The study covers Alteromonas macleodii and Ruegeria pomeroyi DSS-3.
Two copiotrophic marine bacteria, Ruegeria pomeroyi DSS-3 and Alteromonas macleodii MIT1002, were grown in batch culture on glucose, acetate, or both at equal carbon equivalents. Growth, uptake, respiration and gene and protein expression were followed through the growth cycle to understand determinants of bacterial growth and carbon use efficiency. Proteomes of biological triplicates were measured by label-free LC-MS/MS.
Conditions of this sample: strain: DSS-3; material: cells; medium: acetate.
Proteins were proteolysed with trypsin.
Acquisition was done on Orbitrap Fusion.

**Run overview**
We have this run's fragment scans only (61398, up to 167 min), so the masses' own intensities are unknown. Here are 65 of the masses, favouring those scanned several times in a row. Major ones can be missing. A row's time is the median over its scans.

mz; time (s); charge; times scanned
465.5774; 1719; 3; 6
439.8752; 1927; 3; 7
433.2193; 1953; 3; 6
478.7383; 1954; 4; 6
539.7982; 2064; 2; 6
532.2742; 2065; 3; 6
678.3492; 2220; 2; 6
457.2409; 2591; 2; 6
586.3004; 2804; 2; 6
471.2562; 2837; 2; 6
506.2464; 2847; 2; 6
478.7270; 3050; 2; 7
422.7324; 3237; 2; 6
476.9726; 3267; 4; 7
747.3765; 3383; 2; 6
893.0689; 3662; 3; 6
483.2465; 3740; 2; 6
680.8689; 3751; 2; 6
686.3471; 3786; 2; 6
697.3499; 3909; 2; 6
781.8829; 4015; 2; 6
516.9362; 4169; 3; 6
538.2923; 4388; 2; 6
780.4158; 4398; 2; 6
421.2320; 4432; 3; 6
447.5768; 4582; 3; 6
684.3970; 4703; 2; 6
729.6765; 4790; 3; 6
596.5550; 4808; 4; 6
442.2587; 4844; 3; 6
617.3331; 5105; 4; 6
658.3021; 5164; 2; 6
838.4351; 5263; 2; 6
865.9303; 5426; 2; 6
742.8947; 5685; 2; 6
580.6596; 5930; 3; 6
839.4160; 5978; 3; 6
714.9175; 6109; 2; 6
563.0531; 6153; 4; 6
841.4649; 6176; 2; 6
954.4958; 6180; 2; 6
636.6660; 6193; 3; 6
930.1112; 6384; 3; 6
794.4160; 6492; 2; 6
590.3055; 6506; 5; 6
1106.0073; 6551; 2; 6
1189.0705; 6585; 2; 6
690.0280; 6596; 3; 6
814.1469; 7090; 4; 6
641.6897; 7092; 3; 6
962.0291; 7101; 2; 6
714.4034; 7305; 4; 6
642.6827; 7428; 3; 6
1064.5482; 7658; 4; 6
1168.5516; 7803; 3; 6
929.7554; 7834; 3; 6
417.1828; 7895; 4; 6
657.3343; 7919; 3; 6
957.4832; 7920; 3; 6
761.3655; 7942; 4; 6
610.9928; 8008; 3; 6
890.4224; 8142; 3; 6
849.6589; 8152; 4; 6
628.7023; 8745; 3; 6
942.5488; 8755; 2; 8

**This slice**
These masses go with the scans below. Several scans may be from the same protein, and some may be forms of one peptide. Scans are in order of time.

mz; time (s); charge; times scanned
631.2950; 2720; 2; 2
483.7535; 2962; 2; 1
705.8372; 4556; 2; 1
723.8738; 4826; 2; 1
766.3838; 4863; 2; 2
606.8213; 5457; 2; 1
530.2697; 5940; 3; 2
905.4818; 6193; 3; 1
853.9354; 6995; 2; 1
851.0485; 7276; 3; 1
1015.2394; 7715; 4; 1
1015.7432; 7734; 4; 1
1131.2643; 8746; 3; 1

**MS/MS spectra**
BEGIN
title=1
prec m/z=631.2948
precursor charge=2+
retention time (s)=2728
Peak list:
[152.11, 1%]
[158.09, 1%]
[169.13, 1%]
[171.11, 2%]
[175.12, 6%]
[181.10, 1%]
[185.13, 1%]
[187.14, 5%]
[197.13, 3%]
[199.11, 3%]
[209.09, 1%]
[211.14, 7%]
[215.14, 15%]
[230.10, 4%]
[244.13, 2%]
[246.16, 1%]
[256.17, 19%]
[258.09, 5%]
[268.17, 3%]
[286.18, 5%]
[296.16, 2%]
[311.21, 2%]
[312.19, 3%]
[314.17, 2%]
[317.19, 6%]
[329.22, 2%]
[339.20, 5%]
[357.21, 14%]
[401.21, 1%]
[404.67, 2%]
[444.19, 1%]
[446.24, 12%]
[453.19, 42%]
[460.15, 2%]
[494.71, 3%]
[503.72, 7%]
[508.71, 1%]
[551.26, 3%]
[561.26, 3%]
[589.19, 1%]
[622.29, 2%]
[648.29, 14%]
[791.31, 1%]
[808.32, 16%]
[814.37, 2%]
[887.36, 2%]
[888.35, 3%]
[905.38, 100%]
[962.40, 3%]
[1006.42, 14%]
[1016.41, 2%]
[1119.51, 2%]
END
Candidate: AALTPC[+57.0215]SDEAAR
ID confidence: confident
Assignments: {"175.12": "y1+", "246.16": "y2+", "317.19": "y3+", "446.24": "y4+", "561.26": "y5+", "648.29": "y6+", "808.32": "y7+", "404.67": "y7++", "905.38": "y8+", "453.19": "y8++", "1006.42": "y9+", "503.72": "y9++", "1119.51": "y10+", "256.17": "b3+", "357.21": "b4+", "158.09": "y1-NH3+", "887.36": "y8-H2O+", "888.35": "y8-NH3+", "444.19": "y8-H2O++", "494.71": "y9-H2O++", "551.26": "y10-H2O++", "339.20": "b4-H2O+", "329.22": "a4+", "622.29": "precursor-H2O++", "171.11": "TP-CO internal", "181.10": "TP-H2O internal", "185.13": "AL internal", "187.14": "LT-CO internal", "197.13": "LT-H2O internal", "199.11": "TP internal", "215.14": "LT internal", "230.10": "PC[+57.0215]-CO internal", "258.09": "PC[+57.0215] internal", "268.17": "ALT-H2O internal", "286.18": "ALT internal", "312.19": "LTP internal", "460.15": "PC[+57.0215]SD internal", "589.19": "PC[+57.0215]SDE internal"}

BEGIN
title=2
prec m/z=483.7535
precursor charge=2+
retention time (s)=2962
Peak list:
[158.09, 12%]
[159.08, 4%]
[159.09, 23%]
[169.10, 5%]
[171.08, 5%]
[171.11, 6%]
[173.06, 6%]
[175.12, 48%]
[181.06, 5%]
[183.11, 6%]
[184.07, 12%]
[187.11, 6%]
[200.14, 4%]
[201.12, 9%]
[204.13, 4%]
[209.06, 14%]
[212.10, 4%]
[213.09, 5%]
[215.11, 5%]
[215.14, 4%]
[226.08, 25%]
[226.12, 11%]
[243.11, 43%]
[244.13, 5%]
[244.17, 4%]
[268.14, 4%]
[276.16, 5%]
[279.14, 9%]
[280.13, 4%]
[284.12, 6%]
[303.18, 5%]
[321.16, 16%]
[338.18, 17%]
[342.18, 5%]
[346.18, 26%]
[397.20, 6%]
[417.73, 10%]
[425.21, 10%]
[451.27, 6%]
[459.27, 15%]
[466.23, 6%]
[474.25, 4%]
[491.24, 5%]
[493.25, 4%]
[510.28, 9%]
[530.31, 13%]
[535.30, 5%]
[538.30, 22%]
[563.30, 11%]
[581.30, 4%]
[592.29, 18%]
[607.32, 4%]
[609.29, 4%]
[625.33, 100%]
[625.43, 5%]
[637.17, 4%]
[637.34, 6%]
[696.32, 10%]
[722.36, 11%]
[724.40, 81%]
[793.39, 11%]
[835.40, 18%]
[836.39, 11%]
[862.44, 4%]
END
Candidate: NQVSSIYR
ID confidence: confident
Assignments: {"175.12": "y1+", "338.18": "y2+", "451.27": "y3+", "538.30": "y4+", "625.33": "y5+", "724.40": "y6+", "243.11": "b2+", "342.18": "b3+", "158.09": "y1-NH3+", "321.16": "y2-NH3+", "607.32": "y5-H2O+", "417.73": "y7-H2O++", "226.08": "b2-NH3+", "215.11": "a2+", "169.10": "VS-H2O internal", "183.11": "SI-H2O internal", "187.11": "VS internal", "201.12": "SI internal"}

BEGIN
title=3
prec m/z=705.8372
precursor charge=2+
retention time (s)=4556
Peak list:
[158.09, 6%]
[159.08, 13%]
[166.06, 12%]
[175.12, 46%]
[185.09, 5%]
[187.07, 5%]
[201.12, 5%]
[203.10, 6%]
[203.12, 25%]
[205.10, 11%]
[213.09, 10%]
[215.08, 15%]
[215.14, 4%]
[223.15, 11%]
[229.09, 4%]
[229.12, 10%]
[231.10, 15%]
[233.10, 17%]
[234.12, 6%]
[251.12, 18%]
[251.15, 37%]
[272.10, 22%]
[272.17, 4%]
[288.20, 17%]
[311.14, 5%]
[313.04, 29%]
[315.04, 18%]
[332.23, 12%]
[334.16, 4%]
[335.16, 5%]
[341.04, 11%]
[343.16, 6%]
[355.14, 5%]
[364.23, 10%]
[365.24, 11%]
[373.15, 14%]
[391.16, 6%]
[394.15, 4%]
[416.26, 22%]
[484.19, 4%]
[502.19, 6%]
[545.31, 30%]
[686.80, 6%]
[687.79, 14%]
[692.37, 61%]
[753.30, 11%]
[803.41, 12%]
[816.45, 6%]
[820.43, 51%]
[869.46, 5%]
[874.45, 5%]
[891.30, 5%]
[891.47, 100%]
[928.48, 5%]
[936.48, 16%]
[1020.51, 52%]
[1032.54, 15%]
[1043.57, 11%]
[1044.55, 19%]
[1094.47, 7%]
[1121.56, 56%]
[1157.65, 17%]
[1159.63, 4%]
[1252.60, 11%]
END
Candidate: GTMTEAQFEQIR
ID confidence: confident
Assignments: {"175.12": "y1+", "288.20": "y2+", "416.26": "y3+", "545.31": "y4+", "692.37": "y5+", "820.43": "y6+", "891.47": "y7+", "1020.51": "y8+", "1121.56": "y9+", "1252.60": "y10+", "159.08": "b2+", "391.16": "b4+", "158.09": "y1-NH3+", "803.41": "y6-NH3+", "874.45": "y7-NH3+", "272.10": "b3-H2O+", "373.15": "b4-H2O+", "502.19": "b5-H2O+", "203.10": "TE-CO internal", "205.10": "TM-CO internal", "213.09": "TE-H2O internal", "215.08": "TM-H2O internal", "231.10": "TE internal", "233.10": "TM internal"}

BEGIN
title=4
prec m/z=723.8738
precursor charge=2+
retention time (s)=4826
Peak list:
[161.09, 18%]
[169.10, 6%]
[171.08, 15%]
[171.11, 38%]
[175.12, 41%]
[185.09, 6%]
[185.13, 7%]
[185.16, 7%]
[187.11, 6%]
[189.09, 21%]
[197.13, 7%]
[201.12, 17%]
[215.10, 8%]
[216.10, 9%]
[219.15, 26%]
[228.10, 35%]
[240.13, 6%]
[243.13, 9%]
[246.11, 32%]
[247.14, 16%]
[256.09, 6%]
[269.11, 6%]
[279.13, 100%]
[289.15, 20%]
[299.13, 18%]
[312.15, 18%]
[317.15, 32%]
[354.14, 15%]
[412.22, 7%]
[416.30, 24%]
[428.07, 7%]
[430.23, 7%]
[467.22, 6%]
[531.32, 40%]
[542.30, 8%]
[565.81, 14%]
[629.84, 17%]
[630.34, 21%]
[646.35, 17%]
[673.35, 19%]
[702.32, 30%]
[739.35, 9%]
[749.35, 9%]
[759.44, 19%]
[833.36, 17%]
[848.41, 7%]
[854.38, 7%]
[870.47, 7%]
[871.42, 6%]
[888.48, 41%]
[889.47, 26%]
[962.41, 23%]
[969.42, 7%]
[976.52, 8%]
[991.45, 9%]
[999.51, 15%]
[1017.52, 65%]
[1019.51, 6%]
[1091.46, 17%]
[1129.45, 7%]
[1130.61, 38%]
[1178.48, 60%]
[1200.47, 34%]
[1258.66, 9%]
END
Candidate: TSGALEELDDRIK
ID confidence: confident
Assignments: {"416.30": "y3+", "531.32": "y4+", "646.35": "y5+", "759.44": "y6+", "888.48": "y7+", "1017.52": "y8+", "1130.61": "y9+", "565.81": "y9++", "1258.66": "y11+", "629.84": "y11++", "673.35": "y12++", "189.09": "b2+", "246.11": "b3+", "317.15": "b4+", "430.23": "b5+", "870.47": "y7-H2O+", "999.51": "y8-H2O+", "171.08": "b2-H2O+", "228.10": "b3-H2O+", "299.13": "b4-H2O+", "412.22": "b5-H2O+", "161.09": "a2+", "289.15": "a4+", "185.13": "AL internal", "216.10": "SGA internal", "243.13": "LE internal", "630.34": "y11++ isotope"}

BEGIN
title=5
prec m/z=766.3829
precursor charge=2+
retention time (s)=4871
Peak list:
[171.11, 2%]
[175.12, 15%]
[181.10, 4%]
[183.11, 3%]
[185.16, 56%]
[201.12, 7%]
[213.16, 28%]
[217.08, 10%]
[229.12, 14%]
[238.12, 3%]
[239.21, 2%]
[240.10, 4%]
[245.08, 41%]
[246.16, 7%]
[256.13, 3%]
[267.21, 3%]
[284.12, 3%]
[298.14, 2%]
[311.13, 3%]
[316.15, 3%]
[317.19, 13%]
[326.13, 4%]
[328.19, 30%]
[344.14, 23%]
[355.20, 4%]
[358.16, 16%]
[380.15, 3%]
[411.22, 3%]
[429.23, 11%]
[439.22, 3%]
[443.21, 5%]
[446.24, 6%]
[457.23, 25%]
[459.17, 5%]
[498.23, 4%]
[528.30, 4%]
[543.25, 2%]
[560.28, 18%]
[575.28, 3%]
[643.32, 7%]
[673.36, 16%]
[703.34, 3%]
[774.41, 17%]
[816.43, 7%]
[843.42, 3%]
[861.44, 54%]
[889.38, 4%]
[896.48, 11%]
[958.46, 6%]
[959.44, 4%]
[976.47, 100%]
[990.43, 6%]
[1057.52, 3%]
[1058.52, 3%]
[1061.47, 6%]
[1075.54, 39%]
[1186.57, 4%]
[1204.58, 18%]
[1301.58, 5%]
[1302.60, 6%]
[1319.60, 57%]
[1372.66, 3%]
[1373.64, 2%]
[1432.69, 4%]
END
Candidate: VLDEVDSTLNEAAR
ID confidence: confident
Assignments: {"175.12": "y1+", "246.16": "y2+", "317.19": "y3+", "446.24": "y4+", "560.28": "y5+", "673.36": "y6+", "774.41": "y7+", "861.44": "y8+", "976.47": "y9+", "1075.54": "y10+", "1204.58": "y11+", "1319.60": "y12+", "1432.69": "y13+", "213.16": "b2+", "328.19": "b3+", "457.23": "b4+", "543.25": "y5-NH3+", "958.46": "y9-H2O+", "959.44": "y9-NH3+", "1057.52": "y10-H2O+", "1186.57": "y11-H2O+", "439.22": "b4-H2O+", "185.16": "a2+", "429.23": "a4+", "201.12": "LD-CO internal", "217.08": "DE-CO internal", "229.12": "LD internal", "245.08": "DE internal", "326.13": "DEV-H2O internal", "344.14": "DEV internal", "358.16": "LDE internal", "459.17": "DEVD internal", "1058.52": "y10-H2O+ isotope"}

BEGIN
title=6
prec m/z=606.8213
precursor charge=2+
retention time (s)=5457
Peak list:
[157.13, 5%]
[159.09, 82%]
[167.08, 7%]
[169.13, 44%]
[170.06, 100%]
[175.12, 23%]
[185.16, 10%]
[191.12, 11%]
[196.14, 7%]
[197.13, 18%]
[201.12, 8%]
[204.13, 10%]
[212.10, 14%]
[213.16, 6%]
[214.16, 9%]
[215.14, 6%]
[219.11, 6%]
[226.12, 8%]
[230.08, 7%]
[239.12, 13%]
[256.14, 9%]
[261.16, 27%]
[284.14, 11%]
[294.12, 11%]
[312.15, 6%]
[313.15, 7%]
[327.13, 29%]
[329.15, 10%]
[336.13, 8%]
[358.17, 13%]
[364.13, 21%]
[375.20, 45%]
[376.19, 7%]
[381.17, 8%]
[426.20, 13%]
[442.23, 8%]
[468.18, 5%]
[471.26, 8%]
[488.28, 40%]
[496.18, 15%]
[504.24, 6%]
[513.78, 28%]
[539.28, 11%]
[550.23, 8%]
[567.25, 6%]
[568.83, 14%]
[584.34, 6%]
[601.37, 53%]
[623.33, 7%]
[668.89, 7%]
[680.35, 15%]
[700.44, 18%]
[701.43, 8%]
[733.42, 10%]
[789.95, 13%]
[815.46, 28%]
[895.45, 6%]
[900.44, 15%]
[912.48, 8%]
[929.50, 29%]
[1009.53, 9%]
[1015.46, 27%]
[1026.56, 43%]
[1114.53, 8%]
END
Candidate: WPNDVLLNGGK
ID confidence: confident
Assignments: {"204.13": "y2+", "261.16": "y3+", "375.20": "y4+", "488.28": "y5+", "601.37": "y6+", "700.44": "y7+", "815.46": "y8+", "929.50": "y9+", "1026.56": "y10+", "513.78": "y10++", "284.14": "b2+", "358.17": "y4-NH3+", "471.26": "y5-NH3+", "584.34": "y6-NH3+", "912.48": "y9-NH3+", "1009.53": "y10-NH3+", "496.18": "b4-NH3+", "256.14": "a2+", "185.16": "VL-CO internal", "212.10": "PN internal", "213.16": "VL internal", "230.08": "ND internal", "327.13": "PND internal", "329.15": "NDV internal", "426.20": "PNDV internal", "442.23": "NDVL internal", "539.28": "PNDVL internal", "159.09": "W immonium"}

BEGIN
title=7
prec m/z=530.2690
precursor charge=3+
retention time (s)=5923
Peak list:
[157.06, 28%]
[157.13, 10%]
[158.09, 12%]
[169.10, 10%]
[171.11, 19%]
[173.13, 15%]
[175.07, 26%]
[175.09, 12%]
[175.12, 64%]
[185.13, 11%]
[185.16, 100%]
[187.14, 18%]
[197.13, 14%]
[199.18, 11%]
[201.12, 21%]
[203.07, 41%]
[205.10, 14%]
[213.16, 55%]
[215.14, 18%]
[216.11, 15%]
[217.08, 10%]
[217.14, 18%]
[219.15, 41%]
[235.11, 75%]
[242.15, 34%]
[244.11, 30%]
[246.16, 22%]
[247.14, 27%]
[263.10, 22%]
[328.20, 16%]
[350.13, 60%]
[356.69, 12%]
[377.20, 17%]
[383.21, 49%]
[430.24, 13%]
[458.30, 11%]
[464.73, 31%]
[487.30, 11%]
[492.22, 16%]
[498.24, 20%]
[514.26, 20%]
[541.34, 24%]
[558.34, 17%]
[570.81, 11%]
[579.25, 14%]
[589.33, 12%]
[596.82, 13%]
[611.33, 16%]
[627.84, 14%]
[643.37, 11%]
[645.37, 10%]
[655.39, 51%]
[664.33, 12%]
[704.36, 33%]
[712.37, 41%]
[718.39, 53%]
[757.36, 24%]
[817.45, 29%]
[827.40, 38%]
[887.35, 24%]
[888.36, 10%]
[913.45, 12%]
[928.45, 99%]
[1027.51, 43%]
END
Candidate: SDFVIVTDTLDHAR
ID confidence: confident
Assignments: {"175.12": "y1+", "246.16": "y2+", "383.21": "y3+", "498.24": "y4+", "611.33": "y5+", "712.37": "y6+", "356.69": "y6++", "827.40": "y7+", "928.45": "y8+", "464.73": "y8++", "1027.51": "y9+", "514.26": "y9++", "570.81": "y10++", "203.07": "b2+", "350.13": "b3+", "158.09": "y1-NH3+", "175.07": "a2+"}

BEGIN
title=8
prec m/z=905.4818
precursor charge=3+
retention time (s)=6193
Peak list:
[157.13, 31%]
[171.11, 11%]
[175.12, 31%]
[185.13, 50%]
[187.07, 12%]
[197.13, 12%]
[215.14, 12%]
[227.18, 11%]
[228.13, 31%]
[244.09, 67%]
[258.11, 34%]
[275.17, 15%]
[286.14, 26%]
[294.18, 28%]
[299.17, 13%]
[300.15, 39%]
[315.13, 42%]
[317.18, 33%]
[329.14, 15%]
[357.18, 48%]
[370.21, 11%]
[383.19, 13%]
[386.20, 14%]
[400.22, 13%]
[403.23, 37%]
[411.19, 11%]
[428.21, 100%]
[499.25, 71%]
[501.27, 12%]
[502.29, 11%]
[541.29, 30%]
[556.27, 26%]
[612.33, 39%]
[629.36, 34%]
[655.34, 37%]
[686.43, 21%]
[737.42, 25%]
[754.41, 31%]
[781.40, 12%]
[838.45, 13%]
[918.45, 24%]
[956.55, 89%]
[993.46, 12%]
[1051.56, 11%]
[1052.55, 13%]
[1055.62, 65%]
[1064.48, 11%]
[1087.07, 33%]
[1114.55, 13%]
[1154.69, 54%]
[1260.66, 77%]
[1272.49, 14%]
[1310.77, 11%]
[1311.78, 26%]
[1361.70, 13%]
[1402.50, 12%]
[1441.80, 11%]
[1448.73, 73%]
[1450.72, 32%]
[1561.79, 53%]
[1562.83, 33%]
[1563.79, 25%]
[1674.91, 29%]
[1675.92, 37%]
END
Candidate: LADQIAAADAVIISTPEYNKGPSGALK selected as M+1
ID confidence: probable
Assignments: {"629.36": "y7+", "1260.66": "y12+", "1361.70": "y13+", "1448.73": "y14+", "1561.79": "y15+", "1674.91": "y16+", "1051.56": "y21++", "1087.07": "y22++", "185.13": "b2+", "300.15": "b3+", "428.21": "b4+", "541.29": "b5+", "612.33": "b6+", "754.41": "b8+", "411.19": "b4-NH3+", "157.13": "a2+", "400.22": "a4+", "258.11": "AAD internal", "286.14": "DAV internal", "315.13": "ADQ internal", "329.14": "AAAD internal", "357.18": "DQI internal", "370.21": "KGPS internal", "1675.92": "y16+ isotope"}

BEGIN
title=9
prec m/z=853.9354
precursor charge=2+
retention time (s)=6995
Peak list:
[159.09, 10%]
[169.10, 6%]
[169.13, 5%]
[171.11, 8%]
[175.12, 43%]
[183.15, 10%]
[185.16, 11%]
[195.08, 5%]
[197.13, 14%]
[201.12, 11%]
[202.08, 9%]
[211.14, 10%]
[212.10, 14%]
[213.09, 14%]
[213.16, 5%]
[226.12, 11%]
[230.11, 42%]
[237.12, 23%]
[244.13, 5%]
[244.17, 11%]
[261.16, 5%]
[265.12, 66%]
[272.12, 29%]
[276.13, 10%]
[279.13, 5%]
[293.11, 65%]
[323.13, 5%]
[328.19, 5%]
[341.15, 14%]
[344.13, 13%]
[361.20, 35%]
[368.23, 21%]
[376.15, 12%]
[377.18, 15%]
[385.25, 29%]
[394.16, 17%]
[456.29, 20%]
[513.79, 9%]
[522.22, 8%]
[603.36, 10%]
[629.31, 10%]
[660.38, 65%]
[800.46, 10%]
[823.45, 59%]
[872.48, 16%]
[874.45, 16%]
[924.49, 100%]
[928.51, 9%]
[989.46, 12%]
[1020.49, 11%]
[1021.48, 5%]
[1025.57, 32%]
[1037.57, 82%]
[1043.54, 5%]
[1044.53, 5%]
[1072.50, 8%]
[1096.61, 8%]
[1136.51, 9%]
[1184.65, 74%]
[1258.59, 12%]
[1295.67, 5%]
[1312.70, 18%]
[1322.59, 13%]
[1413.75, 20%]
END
Candidate: YETQFLTYGFAPIR selected as M+1
ID confidence: confident
Assignments: {"175.12": "y1+", "385.25": "y3+", "456.29": "y4+", "603.36": "y5+", "660.38": "y6+", "823.45": "y7+", "924.49": "y8+", "1037.57": "y9+", "1184.65": "y10+", "1312.70": "y11+", "1413.75": "y12+", "293.11": "b2+", "394.16": "b3+", "522.22": "b4+", "368.23": "y3-NH3+", "1295.67": "y11-NH3+", "376.15": "b3-H2O+", "265.12": "a2+", "169.10": "AP internal", "183.15": "PI-CO internal", "211.14": "PI internal", "212.10": "TQ-H2O internal", "230.11": "TQ internal", "261.16": "FL internal", "276.13": "QF internal", "377.18": "TQF internal"}

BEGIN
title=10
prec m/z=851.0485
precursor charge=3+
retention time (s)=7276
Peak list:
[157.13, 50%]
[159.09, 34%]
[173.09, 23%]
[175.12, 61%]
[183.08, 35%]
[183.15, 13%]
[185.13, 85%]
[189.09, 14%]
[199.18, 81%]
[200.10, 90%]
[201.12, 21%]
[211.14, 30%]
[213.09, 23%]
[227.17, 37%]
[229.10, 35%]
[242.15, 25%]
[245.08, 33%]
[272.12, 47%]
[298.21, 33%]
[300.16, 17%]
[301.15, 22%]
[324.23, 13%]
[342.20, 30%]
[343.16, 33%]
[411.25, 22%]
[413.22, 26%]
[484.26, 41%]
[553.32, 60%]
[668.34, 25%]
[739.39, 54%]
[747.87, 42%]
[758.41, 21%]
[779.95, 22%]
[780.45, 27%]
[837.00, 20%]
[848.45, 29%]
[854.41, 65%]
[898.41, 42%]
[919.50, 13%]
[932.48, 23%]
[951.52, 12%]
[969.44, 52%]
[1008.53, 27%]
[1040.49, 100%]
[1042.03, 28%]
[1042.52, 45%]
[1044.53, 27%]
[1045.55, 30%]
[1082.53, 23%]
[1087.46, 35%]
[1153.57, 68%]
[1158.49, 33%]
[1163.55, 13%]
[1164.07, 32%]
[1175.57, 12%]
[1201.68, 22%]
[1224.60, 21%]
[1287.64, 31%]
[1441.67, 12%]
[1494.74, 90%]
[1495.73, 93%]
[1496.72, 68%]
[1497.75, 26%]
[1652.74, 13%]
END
Candidate: STTAQMFVDEGC[+57.0215]ALWDADAAVHR
ID confidence: confident
Assignments: {"175.12": "y1+", "411.25": "y3+", "553.32": "y5+", "668.34": "y6+", "739.39": "y7+", "854.41": "y8+", "1040.49": "y9+", "1153.57": "y10+", "1224.60": "y11+", "1441.67": "y13+", "189.09": "b2+", "1087.46": "y19-NH3++", "272.12": "b3-H2O+", "343.16": "b4-H2O+", "242.15": "AAV internal", "301.15": "TAQ internal", "159.09": "W immonium"}

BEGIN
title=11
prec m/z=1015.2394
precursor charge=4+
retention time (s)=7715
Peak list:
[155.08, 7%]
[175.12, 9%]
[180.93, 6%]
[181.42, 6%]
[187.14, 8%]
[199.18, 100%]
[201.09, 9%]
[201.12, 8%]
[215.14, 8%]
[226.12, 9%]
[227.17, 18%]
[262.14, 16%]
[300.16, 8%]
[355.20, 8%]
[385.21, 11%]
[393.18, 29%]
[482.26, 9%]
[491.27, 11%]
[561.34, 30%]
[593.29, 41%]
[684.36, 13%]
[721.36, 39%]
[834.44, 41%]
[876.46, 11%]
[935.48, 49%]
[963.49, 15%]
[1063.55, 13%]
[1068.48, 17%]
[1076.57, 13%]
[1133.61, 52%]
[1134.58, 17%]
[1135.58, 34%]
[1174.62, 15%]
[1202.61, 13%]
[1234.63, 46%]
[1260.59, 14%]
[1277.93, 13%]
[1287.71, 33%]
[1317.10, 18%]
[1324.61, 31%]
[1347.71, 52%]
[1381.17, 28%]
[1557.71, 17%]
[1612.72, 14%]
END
Candidate: LLSGPEVHLADSSNQFDENGHLTGELYAQTLQSLMDK
ID confidence: probable
Assignments: {"262.14": "y2+", "393.18": "y3+", "593.29": "y5+", "721.36": "y6+", "834.44": "y7+", "935.48": "y8+", "1063.55": "y9+", "1134.58": "y10+", "1277.93": "y35+++", "227.17": "b2+", "1324.61": "b25++", "1381.17": "b26++", "199.18": "a2+", "155.08": "GP internal", "187.14": "LT-CO internal", "201.12": "LS internal", "215.14": "LT internal", "300.16": "LAD internal", "355.20": "LSGP internal"}

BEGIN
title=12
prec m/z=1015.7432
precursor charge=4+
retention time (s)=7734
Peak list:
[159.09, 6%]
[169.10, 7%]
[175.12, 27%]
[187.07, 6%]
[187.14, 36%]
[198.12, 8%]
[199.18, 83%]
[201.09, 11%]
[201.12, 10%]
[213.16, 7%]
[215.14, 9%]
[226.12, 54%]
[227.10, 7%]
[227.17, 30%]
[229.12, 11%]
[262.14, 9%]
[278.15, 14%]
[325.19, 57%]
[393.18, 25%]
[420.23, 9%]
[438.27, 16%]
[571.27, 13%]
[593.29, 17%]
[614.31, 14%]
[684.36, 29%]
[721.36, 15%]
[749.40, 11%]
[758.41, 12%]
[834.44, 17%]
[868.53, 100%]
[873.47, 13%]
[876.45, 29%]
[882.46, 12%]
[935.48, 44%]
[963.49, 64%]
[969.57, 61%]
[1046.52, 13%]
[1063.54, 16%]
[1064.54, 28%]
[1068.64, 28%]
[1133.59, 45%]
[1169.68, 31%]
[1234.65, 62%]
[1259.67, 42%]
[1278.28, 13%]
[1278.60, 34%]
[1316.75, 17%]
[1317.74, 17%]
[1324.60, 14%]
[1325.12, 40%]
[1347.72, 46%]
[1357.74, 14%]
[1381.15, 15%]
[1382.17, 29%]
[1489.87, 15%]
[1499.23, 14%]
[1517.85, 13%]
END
Candidate: LLSGPEVHLADSSNQFDENGHLTGELYAQTLQSLMDK selected as M+2
ID confidence: probable
Assignments: {"262.14": "y2+", "393.18": "y3+", "593.29": "y5+", "721.36": "y6+", "834.44": "y7+", "935.48": "y8+", "1063.54": "y9+", "227.17": "b2+", "1324.60": "b25++", "1381.15": "b26++", "1046.52": "y9-NH3+", "199.18": "a2+", "1064.54": "y9+ isotope"}

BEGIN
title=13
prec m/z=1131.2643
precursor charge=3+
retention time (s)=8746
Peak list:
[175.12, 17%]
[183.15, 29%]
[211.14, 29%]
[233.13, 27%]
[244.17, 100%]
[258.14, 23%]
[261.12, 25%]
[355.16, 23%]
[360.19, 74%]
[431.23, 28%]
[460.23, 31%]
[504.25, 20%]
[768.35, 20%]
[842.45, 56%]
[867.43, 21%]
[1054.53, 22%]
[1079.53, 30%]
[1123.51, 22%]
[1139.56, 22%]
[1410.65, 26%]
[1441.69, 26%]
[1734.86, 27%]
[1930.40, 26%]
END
Candidate: SVAVNATATSVLIPYVAPLLGETGQAVFFDDPK selected as M+1
ID confidence: possible
Alternatives: SVAVN[+0.9840]ATATSVLIPYVAPLLGETGQAVFFDDPK (unlikely)
The extra dalton could be deamidation or an isotope peak.
Assignments for the leading candidate: {"244.17": "y2+", "768.35": "y6+", "867.43": "y7+", "1410.65": "y13+", "258.14": "b3+", "360.19": "PYV internal", "431.23": "PYVA internal"}

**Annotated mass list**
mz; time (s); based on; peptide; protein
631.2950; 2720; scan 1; AALTPC[+57.0215]SDEAAR; Oxidoreductase, short-chain dehydrogenase/reductase family (Q5LQ17)
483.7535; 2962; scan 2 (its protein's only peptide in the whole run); NQVSSIYR; Transcriptional regulator, LuxR family (Q5LLC6) (rests on one peptide)
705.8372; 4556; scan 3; GTMTEAQFEQIR; coaE
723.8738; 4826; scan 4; TSGALEELDDRIK; Oxidoreductase, short-chain dehydrogenase/reductase family (Q5LQ17)
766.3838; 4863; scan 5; VLDEVDSTLNEAAR; biotin--[biotin carboxyl-carrier protein] ligase (Q5LPT7)
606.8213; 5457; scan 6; WPNDVLLNGGK; biotin--[biotin carboxyl-carrier protein] ligase (Q5LPT7)
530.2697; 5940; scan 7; SDFVIVTDTLDHAR; coaE
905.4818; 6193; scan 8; LADQIAAADAVIISTPEYNKGPSGALK selected as M+1; NADPH-dependent FMN reductase domain protein (Q5LMJ0)
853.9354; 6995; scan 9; YETQFLTYGFAPIR selected as M+1; biotin--[biotin carboxyl-carrier protein] ligase (Q5LPT7)
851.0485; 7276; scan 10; STTAQMFVDEGC[+57.0215]ALWDADAAVHR; coaE
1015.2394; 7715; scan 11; LLSGPEVHLADSSNQFDENGHLTGELYAQTLQSLMDK; NADPH-dependent FMN reductase domain protein (Q5LMJ0)
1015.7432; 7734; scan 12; LLSGPEVHLADSSNQFDENGHLTGELYAQTLQSLMDK selected as M+2; NADPH-dependent FMN reductase domain protein (Q5LMJ0)
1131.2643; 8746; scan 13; SVAVNATATSVLIPYVAPLLGETGQAVFFDDPK selected as M+1 (uncertain); Oxidoreductase, short-chain dehydrogenase/reductase family (Q5LQ17), if the peptide is right

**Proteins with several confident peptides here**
- Scans 1 and 4: 2 peptides of Oxidoreductase, short-chain dehydrogenase/reductase family (SPO2679, Q5LQ17). These scans cover residues 37-49 and 198-209 of its 214 residues. Scan 13 may belong here too.
- Scans 3, 7 and 10: 3 peptides of Dephospho-CoA kinase (coaE, Q5LLN2). These scans cover residues 16-38, 143-154 and 167-180 of its 197 residues.
- Scans 5, 6 and 9: 3 peptides of biotin--[biotin carboxyl-carrier protein] ligase (SPO2762, Q5LPT7). These scans cover residues 12-25, 103-113 and 182-195 of its 249 residues.
- Scans 8, 11 and 12: 2 peptides of NADPH-dependent FMN reductase domain protein (SPO3573, Q5LMJ0). These scans cover residues 62-88 and 137-173 of its 180 residues.